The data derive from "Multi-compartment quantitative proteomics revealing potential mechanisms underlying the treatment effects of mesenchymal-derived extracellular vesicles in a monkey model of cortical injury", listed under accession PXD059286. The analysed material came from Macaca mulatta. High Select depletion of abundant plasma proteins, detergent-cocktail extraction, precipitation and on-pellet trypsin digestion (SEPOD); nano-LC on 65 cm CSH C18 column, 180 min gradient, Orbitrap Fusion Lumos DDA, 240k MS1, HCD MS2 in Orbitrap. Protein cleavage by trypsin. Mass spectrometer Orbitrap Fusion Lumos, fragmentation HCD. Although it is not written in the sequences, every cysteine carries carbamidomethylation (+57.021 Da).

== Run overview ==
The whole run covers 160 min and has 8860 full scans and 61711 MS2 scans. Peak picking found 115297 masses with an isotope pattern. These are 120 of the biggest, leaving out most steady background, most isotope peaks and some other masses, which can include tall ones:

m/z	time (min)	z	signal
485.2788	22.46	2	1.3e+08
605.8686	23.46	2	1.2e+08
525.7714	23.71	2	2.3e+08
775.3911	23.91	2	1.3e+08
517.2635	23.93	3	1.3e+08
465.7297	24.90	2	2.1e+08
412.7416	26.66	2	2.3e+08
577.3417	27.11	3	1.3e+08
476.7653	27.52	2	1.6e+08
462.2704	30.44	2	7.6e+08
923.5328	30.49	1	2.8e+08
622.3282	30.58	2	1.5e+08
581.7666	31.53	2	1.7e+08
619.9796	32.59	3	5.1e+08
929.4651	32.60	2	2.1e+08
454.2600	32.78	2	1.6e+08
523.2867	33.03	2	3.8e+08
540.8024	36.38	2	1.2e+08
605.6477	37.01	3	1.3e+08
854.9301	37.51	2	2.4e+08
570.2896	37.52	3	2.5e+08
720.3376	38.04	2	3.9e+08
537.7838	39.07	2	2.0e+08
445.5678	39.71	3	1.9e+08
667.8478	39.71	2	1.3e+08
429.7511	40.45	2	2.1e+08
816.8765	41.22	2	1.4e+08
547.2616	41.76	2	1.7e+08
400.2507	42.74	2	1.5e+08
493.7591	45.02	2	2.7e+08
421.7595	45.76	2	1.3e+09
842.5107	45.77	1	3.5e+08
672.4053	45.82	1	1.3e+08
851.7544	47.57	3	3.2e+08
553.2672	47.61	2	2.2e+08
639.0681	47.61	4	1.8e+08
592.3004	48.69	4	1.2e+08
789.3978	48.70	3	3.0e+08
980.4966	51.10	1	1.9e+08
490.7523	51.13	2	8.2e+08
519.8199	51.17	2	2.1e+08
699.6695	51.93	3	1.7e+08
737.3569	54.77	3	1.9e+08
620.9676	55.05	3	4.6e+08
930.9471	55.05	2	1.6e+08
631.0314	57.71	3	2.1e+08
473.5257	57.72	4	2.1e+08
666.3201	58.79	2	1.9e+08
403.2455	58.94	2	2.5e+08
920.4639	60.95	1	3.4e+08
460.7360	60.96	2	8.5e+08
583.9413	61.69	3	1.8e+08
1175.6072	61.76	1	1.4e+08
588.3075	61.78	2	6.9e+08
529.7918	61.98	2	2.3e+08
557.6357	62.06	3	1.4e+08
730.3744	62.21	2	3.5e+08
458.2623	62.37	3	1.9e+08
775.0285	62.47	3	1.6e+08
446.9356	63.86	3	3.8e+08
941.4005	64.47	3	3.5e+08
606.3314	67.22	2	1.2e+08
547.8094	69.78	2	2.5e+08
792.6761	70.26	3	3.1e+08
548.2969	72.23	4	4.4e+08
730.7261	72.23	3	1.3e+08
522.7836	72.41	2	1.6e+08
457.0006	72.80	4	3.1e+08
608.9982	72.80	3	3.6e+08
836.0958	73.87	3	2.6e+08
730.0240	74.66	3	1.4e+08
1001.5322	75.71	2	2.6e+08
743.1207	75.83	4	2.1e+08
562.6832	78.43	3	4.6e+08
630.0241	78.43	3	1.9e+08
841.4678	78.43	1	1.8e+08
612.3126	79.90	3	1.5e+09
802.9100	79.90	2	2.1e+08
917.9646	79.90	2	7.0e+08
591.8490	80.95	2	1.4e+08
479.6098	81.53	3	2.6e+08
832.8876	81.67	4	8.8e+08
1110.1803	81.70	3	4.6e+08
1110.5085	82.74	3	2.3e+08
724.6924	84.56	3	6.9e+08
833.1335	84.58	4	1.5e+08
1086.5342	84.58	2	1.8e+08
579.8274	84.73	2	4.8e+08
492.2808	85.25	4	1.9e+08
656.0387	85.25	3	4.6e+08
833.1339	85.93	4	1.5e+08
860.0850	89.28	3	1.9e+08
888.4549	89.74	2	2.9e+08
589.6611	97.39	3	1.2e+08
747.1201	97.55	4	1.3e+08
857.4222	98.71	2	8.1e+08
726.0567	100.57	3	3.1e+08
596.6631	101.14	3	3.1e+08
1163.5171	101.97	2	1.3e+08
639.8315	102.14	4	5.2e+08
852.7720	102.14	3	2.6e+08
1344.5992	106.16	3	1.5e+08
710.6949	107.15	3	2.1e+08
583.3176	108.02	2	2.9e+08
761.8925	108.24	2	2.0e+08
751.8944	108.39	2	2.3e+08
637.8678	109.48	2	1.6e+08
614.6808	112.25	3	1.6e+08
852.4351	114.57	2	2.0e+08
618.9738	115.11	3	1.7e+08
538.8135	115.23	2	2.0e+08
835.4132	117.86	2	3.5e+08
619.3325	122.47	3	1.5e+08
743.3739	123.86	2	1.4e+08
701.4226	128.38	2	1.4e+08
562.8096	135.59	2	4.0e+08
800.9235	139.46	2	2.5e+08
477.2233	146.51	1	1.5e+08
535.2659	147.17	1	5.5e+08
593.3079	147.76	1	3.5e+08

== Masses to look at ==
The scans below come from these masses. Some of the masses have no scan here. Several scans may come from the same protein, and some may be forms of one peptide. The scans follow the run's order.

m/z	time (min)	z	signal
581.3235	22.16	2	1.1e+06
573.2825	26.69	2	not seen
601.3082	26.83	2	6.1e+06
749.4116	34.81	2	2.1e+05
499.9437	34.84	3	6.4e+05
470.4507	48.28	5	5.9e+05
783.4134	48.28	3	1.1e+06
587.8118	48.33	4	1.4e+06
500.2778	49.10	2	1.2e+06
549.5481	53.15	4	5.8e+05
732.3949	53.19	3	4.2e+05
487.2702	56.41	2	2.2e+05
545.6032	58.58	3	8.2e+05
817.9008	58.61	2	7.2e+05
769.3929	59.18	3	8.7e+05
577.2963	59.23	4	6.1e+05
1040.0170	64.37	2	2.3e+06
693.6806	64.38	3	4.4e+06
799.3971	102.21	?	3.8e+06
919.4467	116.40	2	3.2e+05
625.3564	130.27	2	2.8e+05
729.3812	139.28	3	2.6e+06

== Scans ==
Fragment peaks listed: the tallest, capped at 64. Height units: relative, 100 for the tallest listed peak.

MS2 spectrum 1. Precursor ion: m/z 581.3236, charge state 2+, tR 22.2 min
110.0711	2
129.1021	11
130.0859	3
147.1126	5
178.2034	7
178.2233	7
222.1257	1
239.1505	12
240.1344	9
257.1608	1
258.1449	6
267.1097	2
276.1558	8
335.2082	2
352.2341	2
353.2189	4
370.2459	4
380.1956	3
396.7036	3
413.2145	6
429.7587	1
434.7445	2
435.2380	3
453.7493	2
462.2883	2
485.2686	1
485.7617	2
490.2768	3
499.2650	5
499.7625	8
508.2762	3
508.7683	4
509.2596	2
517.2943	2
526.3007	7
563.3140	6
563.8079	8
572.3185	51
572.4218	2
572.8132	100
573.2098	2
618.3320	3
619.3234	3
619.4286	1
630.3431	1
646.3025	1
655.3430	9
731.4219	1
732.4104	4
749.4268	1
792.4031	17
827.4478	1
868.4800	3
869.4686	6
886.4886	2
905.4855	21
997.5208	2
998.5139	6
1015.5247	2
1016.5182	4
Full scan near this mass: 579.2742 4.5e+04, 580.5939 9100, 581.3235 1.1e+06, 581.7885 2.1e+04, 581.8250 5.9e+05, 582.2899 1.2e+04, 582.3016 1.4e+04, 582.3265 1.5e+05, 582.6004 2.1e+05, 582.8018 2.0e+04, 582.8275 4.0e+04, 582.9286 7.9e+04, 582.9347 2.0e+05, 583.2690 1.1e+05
Peak labels: 110.0711 Imm-H, 129.1021 y1-H2O, 130.0859 y1-NH3, 147.1126 y1, 239.1505 b2-H2O, 240.1344 b2-NH3, 257.1608 b2, 258.1449 y2-H2O, 267.1097 int HE, 276.1558 y2, 352.2341 b3-H2O, 353.2189 b3-NH3, 370.2459 b3, 380.1956 int LHE, 396.7036 y6 2+, 413.2145 y3, 434.7445 b7-H2O 2+, 435.2380 b7-NH3 2+, 490.2768 b4-NH3, 499.2650 b8-H2O 2+, 499.7625 b8-NH3 2+, 508.2762 b8 2+, 517.2943 y8 2+, 526.3007 y4, 572.3185 precursor-H2O 2+, 572.8132 precursor-NH3 2+, 618.3320 b5-H2O, 619.3234 b5-NH3, 655.3430 y5, 731.4219 b6-H2O, 732.4104 b6-NH3, 749.4268 b6, 792.4031 y6, 868.4800 b7-H2O, 869.4686 b7-NH3, 886.4886 b7, 905.4855 y7, 997.5208 b8-H2O, 998.5139 b8-NH3, 1015.5247 b8
First choice: QKLHELHEK, confident, 99%
Source protein: Apolipoprotein A-I (APOA1, F7FQM7)

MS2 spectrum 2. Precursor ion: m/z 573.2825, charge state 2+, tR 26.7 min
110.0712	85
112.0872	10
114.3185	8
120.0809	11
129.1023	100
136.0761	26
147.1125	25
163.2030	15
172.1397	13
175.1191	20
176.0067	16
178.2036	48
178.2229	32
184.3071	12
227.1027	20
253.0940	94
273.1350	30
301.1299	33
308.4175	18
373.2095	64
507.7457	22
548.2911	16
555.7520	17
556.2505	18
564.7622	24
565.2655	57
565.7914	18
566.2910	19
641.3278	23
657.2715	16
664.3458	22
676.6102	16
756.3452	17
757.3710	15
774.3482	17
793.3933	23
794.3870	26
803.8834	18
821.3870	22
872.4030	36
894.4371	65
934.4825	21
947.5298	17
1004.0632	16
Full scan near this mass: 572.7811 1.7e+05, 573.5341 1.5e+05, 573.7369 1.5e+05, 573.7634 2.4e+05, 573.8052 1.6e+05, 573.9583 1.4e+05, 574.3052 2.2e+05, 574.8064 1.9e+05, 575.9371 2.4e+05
Peak labels: no ion series assigned
First choice: no reliable match

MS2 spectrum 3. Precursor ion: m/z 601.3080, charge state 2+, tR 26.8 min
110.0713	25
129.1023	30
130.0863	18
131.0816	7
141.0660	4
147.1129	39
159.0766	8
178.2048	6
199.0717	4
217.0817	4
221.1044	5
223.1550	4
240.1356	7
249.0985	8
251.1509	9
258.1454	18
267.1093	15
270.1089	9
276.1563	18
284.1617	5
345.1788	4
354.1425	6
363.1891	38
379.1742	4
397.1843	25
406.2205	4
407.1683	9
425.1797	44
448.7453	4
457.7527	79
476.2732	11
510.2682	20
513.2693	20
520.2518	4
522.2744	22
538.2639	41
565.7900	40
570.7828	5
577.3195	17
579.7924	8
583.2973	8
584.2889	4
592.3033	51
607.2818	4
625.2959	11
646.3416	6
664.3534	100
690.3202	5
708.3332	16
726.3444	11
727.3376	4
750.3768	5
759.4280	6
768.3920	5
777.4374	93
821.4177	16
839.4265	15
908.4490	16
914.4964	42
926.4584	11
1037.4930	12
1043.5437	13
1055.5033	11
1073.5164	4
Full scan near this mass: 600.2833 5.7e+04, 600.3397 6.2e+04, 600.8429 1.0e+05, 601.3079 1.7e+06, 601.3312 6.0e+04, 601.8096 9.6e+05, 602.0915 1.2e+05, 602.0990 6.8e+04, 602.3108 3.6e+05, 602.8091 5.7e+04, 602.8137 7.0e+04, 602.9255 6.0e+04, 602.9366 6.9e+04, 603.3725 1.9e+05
Peak labels: 110.0713 Imm-H, 129.1023 y1-H2O, 130.0863 y1-NH3, 131.0816 a2, 141.0660 b2-H2O, 147.1129 y1, 159.0766 b2, 199.0717 int SE-H2O, 217.0817 int SE, 223.1550 int HL-CO, 249.0985 int EH-H2O, 251.1509 int HL, 258.1454 y2-H2O, 267.1093 int EH, 270.1089 b3-H2O, 276.1563 y2, 345.1788 y3-H2O, 354.1425 int SEH, 363.1891 y3, 397.1843 a4, 407.1683 b4-H2O, 425.1797 b4, 448.7453 y8-H2O 2+, 457.7527 y8 2+, 476.2732 y4, 510.2682 a5, 513.2693 y9-H2O 2+, 520.2518 b5-H2O, 522.2744 y9 2+, 538.2639 b5, 565.7900 y10 2+, 577.3195 y5, 592.3033 precursor-H2O 2+, 607.2818 b6-H2O, 625.2959 b6, 646.3416 y6-H2O, 664.3534 y6, 708.3332 b7-H2O, 726.3444 b7, 759.4280 y7-H2O, 777.4374 y7, 821.4177 b8-H2O, 839.4265 b8, 908.4490 b9-H2O, 914.4964 y8, 926.4584 b9, 1037.4930 b10-H2O, 1043.5437 y9, 1055.5033 b10
First choice: ASEHLSTLSEK, confident, 99%
Source protein: Apolipoprotein A-I (APOA1, F7FQM7)

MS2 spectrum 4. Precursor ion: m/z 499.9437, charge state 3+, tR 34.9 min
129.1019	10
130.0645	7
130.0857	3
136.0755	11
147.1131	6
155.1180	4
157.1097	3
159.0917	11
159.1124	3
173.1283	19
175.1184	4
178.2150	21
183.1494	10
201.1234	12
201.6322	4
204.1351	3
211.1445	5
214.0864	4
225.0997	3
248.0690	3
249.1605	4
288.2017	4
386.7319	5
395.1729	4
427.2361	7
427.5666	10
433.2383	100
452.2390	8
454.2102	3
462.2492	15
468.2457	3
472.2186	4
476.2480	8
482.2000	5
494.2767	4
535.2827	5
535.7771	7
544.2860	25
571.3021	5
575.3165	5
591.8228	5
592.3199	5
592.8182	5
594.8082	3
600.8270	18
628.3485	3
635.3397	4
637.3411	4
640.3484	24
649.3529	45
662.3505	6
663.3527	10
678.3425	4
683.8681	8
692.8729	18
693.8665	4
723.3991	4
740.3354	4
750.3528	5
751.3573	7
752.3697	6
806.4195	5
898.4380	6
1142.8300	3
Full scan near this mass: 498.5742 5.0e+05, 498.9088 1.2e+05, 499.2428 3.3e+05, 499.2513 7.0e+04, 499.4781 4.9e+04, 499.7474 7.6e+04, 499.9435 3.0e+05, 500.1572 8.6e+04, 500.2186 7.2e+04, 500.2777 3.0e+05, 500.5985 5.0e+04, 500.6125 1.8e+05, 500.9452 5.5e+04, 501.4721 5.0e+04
Peak labels: 157.1097 y1-H2O, 173.1283 a2, 175.1184 y1, 201.1234 b2, 201.6322 y3 2+, 386.7319 y6 2+, 433.2383 y11 3+, 462.2492 y12 3+, 494.2767 precursor-NH3 3+, 535.2827 y9-H2O 2+, 535.7771 y9-NH3 2+, 544.2860 y9 2+, 591.8228 y10-H2O 2+, 592.3199 y10-NH3 2+, 592.8182 y10-NH3 2+ isotope, 600.8270 y10 2+, 640.3484 y11-H2O 2+, 649.3529 y11 2+, 662.3505 b12 2+, 683.8681 y12-H2O 2+, 692.8729 y12 2+
First choice: LSPLGEEVRDRAR, confident, 99%
Source protein: Apolipoprotein A-I (APOA1, F7FQM7)

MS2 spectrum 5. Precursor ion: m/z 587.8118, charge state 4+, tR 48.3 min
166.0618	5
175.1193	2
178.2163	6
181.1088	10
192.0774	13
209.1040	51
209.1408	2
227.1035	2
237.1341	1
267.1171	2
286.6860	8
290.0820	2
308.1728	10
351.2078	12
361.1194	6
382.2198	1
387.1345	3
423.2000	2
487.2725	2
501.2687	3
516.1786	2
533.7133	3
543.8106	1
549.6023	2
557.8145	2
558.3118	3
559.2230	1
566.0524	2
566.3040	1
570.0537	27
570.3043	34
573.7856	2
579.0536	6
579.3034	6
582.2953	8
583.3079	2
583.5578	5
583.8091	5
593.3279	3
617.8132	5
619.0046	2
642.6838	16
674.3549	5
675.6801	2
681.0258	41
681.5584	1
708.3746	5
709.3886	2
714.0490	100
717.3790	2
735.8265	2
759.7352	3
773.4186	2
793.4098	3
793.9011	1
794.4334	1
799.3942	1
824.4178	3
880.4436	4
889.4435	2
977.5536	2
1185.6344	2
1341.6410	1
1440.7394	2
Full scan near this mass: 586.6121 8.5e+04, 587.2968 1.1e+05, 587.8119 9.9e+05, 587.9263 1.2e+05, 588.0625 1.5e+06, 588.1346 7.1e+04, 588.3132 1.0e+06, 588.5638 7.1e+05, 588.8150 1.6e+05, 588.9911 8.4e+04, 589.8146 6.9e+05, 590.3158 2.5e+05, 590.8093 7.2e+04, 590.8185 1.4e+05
Peak labels: 175.1193 y1, 181.1088 a2, 209.1040 b2, 209.1408 int HV-CO, 237.1341 int HV, 286.6860 y4 2+, 308.1728 b3, 351.2078 y5 2+, 423.2000 b4, 501.2687 b9 2+, 557.8145 b10 2+, 558.3118 b10 2+ isotope, 570.0537 y19 4+, 570.3043 y19 4+ isotope, 573.7856 y9-NH3 2+, 582.2953 y9 2+, 583.3079 precursor-H2O 4+, 583.5578 precursor-NH3 4+, 583.8091 precursor-NH3 4+ isotope, 593.3279 b11 2+, 617.8132 y10 2+, 619.0046 y15 3+, 642.6838 y16 3+, 674.3549 y11 2+, 681.0258 y17 3+, 714.0490 y18 3+, 759.7352 y19 3+, 793.4098 y13 2+, 824.4178 b15 2+
First choice: AHVDALRTHLAPYSDELRQR, confident, 99%
Source protein: Apolipoprotein A-I (APOA1, F7FQM7)

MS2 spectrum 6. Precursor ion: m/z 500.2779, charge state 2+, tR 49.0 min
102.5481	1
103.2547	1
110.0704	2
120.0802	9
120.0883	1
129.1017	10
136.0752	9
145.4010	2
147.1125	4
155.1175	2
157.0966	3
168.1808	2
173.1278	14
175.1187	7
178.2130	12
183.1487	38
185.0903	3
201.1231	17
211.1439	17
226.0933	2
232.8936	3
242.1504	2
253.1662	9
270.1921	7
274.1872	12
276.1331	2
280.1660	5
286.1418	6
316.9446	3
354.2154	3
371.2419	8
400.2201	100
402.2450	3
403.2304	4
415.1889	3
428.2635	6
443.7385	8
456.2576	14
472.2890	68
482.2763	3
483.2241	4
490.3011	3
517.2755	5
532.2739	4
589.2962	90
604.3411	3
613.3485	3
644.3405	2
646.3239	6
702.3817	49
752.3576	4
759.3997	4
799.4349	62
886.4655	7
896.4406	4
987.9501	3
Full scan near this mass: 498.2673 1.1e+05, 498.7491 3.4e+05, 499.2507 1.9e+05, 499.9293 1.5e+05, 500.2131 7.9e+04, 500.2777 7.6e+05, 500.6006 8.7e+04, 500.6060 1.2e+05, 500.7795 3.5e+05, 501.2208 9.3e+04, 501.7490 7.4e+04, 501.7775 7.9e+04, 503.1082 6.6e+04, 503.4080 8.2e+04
Relative to scan 4, the neutral mass is about 498.27 Da lighter. Shared peaks include scan 4's b2 and y1. Shifted by that mass, divided by the ion's charge: that scan's y11 2+ to 400.2201 (y7 2+ here), y12 2+ to 443.7385 (y8 2+ here).
Peak labels: 173.1278 a2, 175.1187 y1, 183.1487 int PL-CO, 201.1231 b2, 211.1439 int PL, 274.1872 y2, 280.1660 b3-H2O, 286.1418 y5-H2O 2+, 400.2201 y7 2+, 403.2304 y3, 443.7385 y8 2+, 532.2739 y4, 589.2962 y5, 702.3817 y6, 799.4349 y7, 886.4655 y8
First choice: LSPLGEEVR, confident, 99%
Source protein: Apolipoprotein A-I (APOA1, F7FQM7)

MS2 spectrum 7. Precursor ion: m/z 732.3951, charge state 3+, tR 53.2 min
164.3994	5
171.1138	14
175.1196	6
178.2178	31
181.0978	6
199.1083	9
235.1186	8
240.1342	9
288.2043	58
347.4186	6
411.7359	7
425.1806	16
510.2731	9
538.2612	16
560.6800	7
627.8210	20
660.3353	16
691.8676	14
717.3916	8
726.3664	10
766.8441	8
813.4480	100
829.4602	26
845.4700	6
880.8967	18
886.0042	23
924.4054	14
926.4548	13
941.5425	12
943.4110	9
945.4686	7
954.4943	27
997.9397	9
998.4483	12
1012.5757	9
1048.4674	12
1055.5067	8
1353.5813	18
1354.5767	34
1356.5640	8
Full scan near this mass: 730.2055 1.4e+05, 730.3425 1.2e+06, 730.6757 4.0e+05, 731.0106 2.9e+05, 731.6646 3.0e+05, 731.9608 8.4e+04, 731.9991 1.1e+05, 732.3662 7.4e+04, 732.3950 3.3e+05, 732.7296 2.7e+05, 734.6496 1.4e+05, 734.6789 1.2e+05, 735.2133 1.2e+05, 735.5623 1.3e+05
Compared with scan 3, this peptide measures about 993.56 Da heavier. Recurring here: that scan's b4, b5, b9 and b10.
Peak labels: 175.1196 y1, 288.2043 y2, 425.1806 b4, 538.2612 b5, 627.8210 b12 2+, 691.8676 b13 2+, 813.4480 y7, 829.4602 y15 2+, 886.0042 y16 2+, 926.4548 b9, 941.5425 y8, 954.4943 b18 2+, 1012.5757 y9, 1055.5067 b10
First choice: ASEHLSTLSEKAKPALEDLR, fairly confident, 90%
Source protein: Apolipoprotein A-I (APOA1, F7FQM7)

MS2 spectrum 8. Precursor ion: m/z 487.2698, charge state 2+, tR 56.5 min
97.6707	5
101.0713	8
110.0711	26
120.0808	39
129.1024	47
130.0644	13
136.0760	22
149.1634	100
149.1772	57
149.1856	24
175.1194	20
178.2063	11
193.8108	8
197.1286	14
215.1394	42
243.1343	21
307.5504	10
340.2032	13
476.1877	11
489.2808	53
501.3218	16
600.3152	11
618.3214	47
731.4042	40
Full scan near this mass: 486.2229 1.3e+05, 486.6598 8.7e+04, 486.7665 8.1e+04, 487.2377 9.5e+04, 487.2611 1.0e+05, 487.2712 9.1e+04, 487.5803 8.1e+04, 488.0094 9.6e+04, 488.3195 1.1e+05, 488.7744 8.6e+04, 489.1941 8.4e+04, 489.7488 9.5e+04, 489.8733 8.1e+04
Peak labels: 175.1194 y1, 215.1394 a2, 243.1343 b2, 600.3152 y5-H2O, 618.3214 y5, 731.4042 y6
First choice: IEISELNR, leaning, 65%; ELLESLNR, doubtful, 5%; anything else, doubtful, 30%
Source protein: Keratin, type II cytoskeletal 1 (KRT1, P04264, Homo sapiens) (or a close relative), a common contaminant, if the peptide is right

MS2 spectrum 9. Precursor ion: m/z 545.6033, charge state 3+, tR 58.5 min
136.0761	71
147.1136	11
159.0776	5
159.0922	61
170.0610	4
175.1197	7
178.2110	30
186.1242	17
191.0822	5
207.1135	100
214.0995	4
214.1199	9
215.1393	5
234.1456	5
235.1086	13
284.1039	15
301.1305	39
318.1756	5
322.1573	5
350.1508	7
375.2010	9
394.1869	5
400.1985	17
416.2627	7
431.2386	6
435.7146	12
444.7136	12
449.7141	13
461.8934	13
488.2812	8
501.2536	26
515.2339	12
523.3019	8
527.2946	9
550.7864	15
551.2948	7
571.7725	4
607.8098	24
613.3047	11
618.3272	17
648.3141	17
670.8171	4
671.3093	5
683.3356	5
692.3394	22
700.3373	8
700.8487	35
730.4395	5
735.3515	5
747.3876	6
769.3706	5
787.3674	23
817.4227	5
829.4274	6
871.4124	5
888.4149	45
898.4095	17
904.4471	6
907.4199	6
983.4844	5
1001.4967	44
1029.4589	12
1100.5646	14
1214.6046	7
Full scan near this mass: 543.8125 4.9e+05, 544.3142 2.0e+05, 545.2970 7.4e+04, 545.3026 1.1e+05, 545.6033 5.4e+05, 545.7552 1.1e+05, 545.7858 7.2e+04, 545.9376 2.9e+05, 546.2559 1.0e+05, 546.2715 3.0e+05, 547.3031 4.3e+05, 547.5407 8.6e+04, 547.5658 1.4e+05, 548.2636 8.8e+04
Peak labels: 136.0761 Imm-Y, 147.1136 y1, 159.0922 Imm-W, 186.1242 int NV-CO, 207.1135 a2, 214.1199 int NV, 215.1393 int LT, 234.1456 y2, 235.1086 b2, 301.1305 int WN, 322.1573 int YW-CO, 350.1508 int YW, 394.1869 y7 2+, 400.1985 int WNV, 444.7136 y8 2+, 501.2536 y9 2+, 550.7864 y10 2+, 571.7725 b10-NH3 2+, 607.8098 y11 2+, 613.3047 y5, 700.3373 y6, 700.8487 y12 2+, 747.3876 b6, 787.3674 y7, 888.4149 y8, 983.4844 y9-H2O, 1001.4967 y9, 1100.5646 y10, 1214.6046 y11
First choice: AYWNVLTSSHQNSK, confident, 99%
Source protein: Serum amyloid A protein (SAA4, F6V9Q5)

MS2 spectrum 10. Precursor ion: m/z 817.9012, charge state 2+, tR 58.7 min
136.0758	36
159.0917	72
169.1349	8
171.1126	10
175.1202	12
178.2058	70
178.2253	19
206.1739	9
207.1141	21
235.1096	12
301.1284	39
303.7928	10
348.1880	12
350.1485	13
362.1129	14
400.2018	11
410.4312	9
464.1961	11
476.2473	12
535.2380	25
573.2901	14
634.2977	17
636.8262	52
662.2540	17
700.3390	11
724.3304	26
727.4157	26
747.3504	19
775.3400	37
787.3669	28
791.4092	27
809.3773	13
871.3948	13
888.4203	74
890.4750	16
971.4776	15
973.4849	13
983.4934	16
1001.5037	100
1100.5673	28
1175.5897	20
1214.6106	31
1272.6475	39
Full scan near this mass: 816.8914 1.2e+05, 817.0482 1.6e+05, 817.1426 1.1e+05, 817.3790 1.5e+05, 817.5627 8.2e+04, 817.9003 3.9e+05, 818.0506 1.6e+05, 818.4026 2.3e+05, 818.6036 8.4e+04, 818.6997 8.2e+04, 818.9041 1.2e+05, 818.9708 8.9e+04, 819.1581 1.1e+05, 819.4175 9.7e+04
Same neutral mass as scan 9, at another charge and at about the same time. The peaks in common include scan 9's b2, y6, y7, y8, y9, y10 and y11.
Peak labels: 136.0758 Imm-Y, 159.0917 Imm-W, 207.1141 a2, 235.1096 b2, 301.1284 int WN, 348.1880 y3, 350.1485 int YW, 400.2018 int WNV, 464.1961 int YWN, 476.2473 y4, 535.2380 b4, 634.2977 b5, 700.3390 y6, 787.3669 y7, 809.3773 precursor-NH3 2+, 871.3948 y8-NH3, 888.4203 y8, 983.4934 y9-H2O, 1001.5037 y9, 1100.5673 y10, 1214.6106 y11
First choice: AYWNVLTSSHQNSK, confident, 99%
Source protein: Serum amyloid A protein (SAA4, F6V9Q5)

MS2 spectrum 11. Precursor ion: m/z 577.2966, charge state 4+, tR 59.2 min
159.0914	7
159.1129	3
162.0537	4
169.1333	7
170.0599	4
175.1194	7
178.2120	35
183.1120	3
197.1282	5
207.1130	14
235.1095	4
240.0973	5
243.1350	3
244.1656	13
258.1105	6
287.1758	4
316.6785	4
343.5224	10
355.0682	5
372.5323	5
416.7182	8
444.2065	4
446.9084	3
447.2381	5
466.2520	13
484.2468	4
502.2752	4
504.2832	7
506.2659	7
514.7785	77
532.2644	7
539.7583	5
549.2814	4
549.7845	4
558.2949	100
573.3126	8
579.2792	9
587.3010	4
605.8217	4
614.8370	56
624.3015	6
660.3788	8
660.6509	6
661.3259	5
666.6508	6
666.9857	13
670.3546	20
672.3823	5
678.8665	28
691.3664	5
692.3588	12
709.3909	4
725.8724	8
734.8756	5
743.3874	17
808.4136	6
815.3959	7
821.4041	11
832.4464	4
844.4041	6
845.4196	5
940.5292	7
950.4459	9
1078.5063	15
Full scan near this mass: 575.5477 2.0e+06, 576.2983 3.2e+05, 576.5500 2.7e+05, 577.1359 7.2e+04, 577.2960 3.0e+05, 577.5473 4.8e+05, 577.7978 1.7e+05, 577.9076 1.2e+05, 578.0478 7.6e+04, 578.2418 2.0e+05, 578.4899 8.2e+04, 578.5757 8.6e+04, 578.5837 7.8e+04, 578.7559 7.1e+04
Peak labels: 169.1333 int PV-CO, 175.1194 y1, 197.1282 int PV, 207.1130 a2, 235.1095 b2, 240.0973 int EQ-H2O, 243.1350 int EL, 258.1105 int EQ, 316.6785 y5 2+, 343.5224 y9 3+, 372.5323 y10 3+, 416.7182 y7 2+, 466.2520 y8 2+, 506.2659 y9-NH3 2+, 514.7785 y9 2+, 539.7583 b9 2+, 549.7845 y10-NH3 2+, 558.2949 y10 2+, 579.2792 b5, 614.8370 y11 2+, 670.3546 y12-NH3 2+, 678.8665 y12 2+, 691.3664 y18 3+, 692.3588 b6, 734.8756 y13-NH3 2+, 743.3874 y13 2+, 815.3959 y7-NH3, 821.4041 b7, 950.4459 b8, 1078.5063 b9
First choice: AYKSELEEQLSPVAEETRAR, confident, 99%
Source protein: Apolipoprotein E (APOE, Q28502)

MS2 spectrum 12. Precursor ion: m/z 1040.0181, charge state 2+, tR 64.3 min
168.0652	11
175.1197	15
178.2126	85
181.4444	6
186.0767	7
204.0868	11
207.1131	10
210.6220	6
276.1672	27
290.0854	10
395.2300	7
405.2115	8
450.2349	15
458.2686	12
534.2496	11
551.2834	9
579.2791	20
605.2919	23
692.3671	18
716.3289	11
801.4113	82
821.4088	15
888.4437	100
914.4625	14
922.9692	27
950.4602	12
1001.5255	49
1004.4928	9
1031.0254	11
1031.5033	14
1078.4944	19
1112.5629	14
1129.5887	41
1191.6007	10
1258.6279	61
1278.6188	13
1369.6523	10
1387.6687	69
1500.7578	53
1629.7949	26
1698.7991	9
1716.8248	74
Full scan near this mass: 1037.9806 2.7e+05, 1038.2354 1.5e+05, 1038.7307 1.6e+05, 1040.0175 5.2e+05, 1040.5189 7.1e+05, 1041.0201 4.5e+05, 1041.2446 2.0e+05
Compared with scan 11, the neutral mass is about 227.14 Da lighter. Recurring here: that scan's b5, b6, b7, b8, b9 and y1.
Peak labels: 175.1197 y1, 207.1131 a2, 276.1672 y2, 405.2115 y3, 450.2349 b4, 534.2496 y4, 551.2834 a5, 579.2791 b5, 605.2919 y5, 692.3671 b6, 801.4113 y7, 821.4088 b7, 888.4437 y8, 914.4625 y16-NH3 2+, 922.9692 y16 2+, 950.4602 b8, 1001.5255 y9, 1004.4928 y17 2+, 1031.0254 precursor-H2O 2+, 1031.5033 precursor-NH3 2+, 1078.4944 b9, 1112.5629 y10-NH3, 1129.5887 y10, 1191.6007 b10, 1258.6279 y11, 1278.6188 b11, 1369.6523 y12-H2O, 1387.6687 y12, 1500.7578 y13, 1629.7949 y14, 1698.7991 y15-H2O, 1716.8248 y15
First choice: AYKSELEEQLSPVAEETR, confident, 99%
Source protein: Apolipoprotein E (APOE, Q28502)

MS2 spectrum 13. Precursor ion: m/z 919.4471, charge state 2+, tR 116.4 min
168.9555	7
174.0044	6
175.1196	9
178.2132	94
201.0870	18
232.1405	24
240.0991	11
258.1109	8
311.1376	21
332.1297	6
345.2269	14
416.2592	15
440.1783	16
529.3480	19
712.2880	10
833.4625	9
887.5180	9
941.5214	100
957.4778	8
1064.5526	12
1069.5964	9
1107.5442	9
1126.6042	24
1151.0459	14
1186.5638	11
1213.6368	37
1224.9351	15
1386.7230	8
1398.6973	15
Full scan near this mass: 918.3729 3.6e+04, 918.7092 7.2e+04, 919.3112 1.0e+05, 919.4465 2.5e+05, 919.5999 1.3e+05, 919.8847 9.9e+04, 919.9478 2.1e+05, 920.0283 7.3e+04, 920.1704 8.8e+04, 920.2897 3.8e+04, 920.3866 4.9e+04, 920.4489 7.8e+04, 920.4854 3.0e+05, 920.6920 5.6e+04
Peak labels: 175.1196 y1, 201.0870 int AE, 232.1405 y2, 240.0991 b2, 258.1109 int AEG, 311.1376 b3, 345.2269 y3, 416.2592 y4, 440.1783 b4, 529.3480 y5, 712.2880 b7, 941.5214 y8, 1069.5964 y9, 1126.6042 y10, 1213.6368 y11, 1398.6973 y13
First choice: [Gln->pyro-Glu]-QQAEGQSGQPWELALGR, confident, 99%
Source protein: Apolipoprotein E (APOE, Q28502)

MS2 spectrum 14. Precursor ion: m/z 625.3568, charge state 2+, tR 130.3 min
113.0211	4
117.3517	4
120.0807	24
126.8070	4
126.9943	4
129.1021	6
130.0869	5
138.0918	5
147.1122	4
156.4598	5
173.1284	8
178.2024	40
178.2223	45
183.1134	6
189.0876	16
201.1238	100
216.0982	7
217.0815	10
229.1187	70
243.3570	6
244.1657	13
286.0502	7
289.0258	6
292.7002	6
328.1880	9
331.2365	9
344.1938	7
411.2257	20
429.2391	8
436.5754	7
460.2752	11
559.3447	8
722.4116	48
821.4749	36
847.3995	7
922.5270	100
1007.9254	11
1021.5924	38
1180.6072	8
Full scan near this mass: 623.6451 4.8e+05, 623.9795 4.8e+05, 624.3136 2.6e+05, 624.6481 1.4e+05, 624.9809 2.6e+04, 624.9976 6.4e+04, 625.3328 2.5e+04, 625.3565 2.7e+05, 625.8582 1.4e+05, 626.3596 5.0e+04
Peak labels: 129.1021 y1-H2O, 130.0869 y1-NH3, 147.1122 y1, 201.1238 a2, 229.1187 b2, 328.1880 b3, 331.2365 y3, 411.2257 b4-H2O, 429.2391 b4, 460.2752 y4, 559.3447 y5, 722.4116 y6, 821.4749 y7, 922.5270 y8, 1021.5924 y9
First choice: DLVTVYVEALK, confident, 99%
Source protein: Apolipoprotein A-I (APOA1, F7FQM7)

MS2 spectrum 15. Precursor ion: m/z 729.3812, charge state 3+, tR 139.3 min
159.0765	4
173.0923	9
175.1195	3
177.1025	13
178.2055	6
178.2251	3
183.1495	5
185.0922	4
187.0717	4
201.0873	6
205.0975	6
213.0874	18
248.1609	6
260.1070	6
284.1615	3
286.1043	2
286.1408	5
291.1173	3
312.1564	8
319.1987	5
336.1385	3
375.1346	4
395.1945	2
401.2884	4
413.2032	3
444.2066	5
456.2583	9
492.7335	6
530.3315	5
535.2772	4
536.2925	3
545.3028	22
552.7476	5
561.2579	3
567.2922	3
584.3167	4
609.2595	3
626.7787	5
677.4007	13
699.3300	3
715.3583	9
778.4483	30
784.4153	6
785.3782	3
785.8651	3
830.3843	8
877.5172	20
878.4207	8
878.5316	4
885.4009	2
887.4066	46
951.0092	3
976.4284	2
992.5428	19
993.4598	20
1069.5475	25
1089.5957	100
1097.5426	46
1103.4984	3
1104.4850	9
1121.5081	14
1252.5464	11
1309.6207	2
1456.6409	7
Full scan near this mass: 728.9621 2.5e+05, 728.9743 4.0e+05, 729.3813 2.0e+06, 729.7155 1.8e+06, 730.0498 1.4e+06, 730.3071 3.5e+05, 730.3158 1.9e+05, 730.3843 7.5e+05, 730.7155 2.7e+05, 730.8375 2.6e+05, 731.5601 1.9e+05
Peak labels: 159.0765 a2, 175.1195 y1, 185.0922 int PD-CO, 187.0717 b2, 213.0874 int PD, 286.1408 b3, 312.1564 int PDV, 401.2884 y3, 413.2032 int PDVT, 444.2066 b8 2+, 492.7335 b9 2+, 530.3315 y4, 536.2925 y9-H2O 2+, 545.3028 y9 2+, 677.4007 y5, 715.3583 b6, 778.4483 y6, 830.3843 b7, 877.5172 y7, 887.4066 b8, 951.0092 y16 2+, 992.5428 y8, 1069.5475 a10, 1089.5957 y9, 1097.5426 b10, 1309.6207 b12
First choice: DAVLRCDGPIPDVTFELLR, leaning, 75%; anything else, doubtful, 25%

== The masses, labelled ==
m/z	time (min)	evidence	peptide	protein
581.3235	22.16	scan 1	QKLHELHEK	APOA1
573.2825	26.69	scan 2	not assigned	-
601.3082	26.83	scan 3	ASEHLSTLSEK	APOA1
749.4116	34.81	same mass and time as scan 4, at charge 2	LSPLGEEVRDRAR	APOA1
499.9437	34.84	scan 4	LSPLGEEVRDRAR	APOA1
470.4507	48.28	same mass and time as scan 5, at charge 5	AHVDALRTHLAPYSDELRQR	APOA1
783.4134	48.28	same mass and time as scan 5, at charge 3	AHVDALRTHLAPYSDELRQR	APOA1
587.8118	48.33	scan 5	AHVDALRTHLAPYSDELRQR	APOA1
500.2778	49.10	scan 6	LSPLGEEVR	APOA1
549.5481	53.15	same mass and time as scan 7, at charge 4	ASEHLSTLSEKAKPALEDLR	APOA1
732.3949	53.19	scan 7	ASEHLSTLSEKAKPALEDLR	APOA1
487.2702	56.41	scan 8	IEISELNR (uncertain)	KRT1 of Homo sapiens (or a close relative), a contaminant, if the peptide is right
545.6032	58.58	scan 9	AYWNVLTSSHQNSK	SAA4
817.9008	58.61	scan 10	AYWNVLTSSHQNSK	SAA4
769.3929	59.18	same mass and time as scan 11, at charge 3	AYKSELEEQLSPVAEETRAR	APOE
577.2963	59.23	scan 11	AYKSELEEQLSPVAEETRAR	APOE
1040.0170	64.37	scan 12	AYKSELEEQLSPVAEETR	APOE
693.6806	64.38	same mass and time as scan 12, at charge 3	AYKSELEEQLSPVAEETR	APOE
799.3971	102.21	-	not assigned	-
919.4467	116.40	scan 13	[Gln->pyro-Glu]-QQAEGQSGQPWELALGR	APOE
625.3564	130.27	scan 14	DLVTVYVEALK	APOA1
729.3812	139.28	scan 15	DAVLRCDGPIPDVTFELLR (uncertain)	-

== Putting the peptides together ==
- Scans 1, 3, 4, 5, 6, 7 and 14: 7 peptides of Apolipoprotein A-I (APOA1, F7FQM7). These scans cover residues 37-47, 156-197 and 220-239 of its 267 residues.
- Scans 11, 12 and 13: 3 peptides of Apolipoprotein E (APOE, Q28502). These scans cover residues 34-50 and 91-110 of its 295 residues.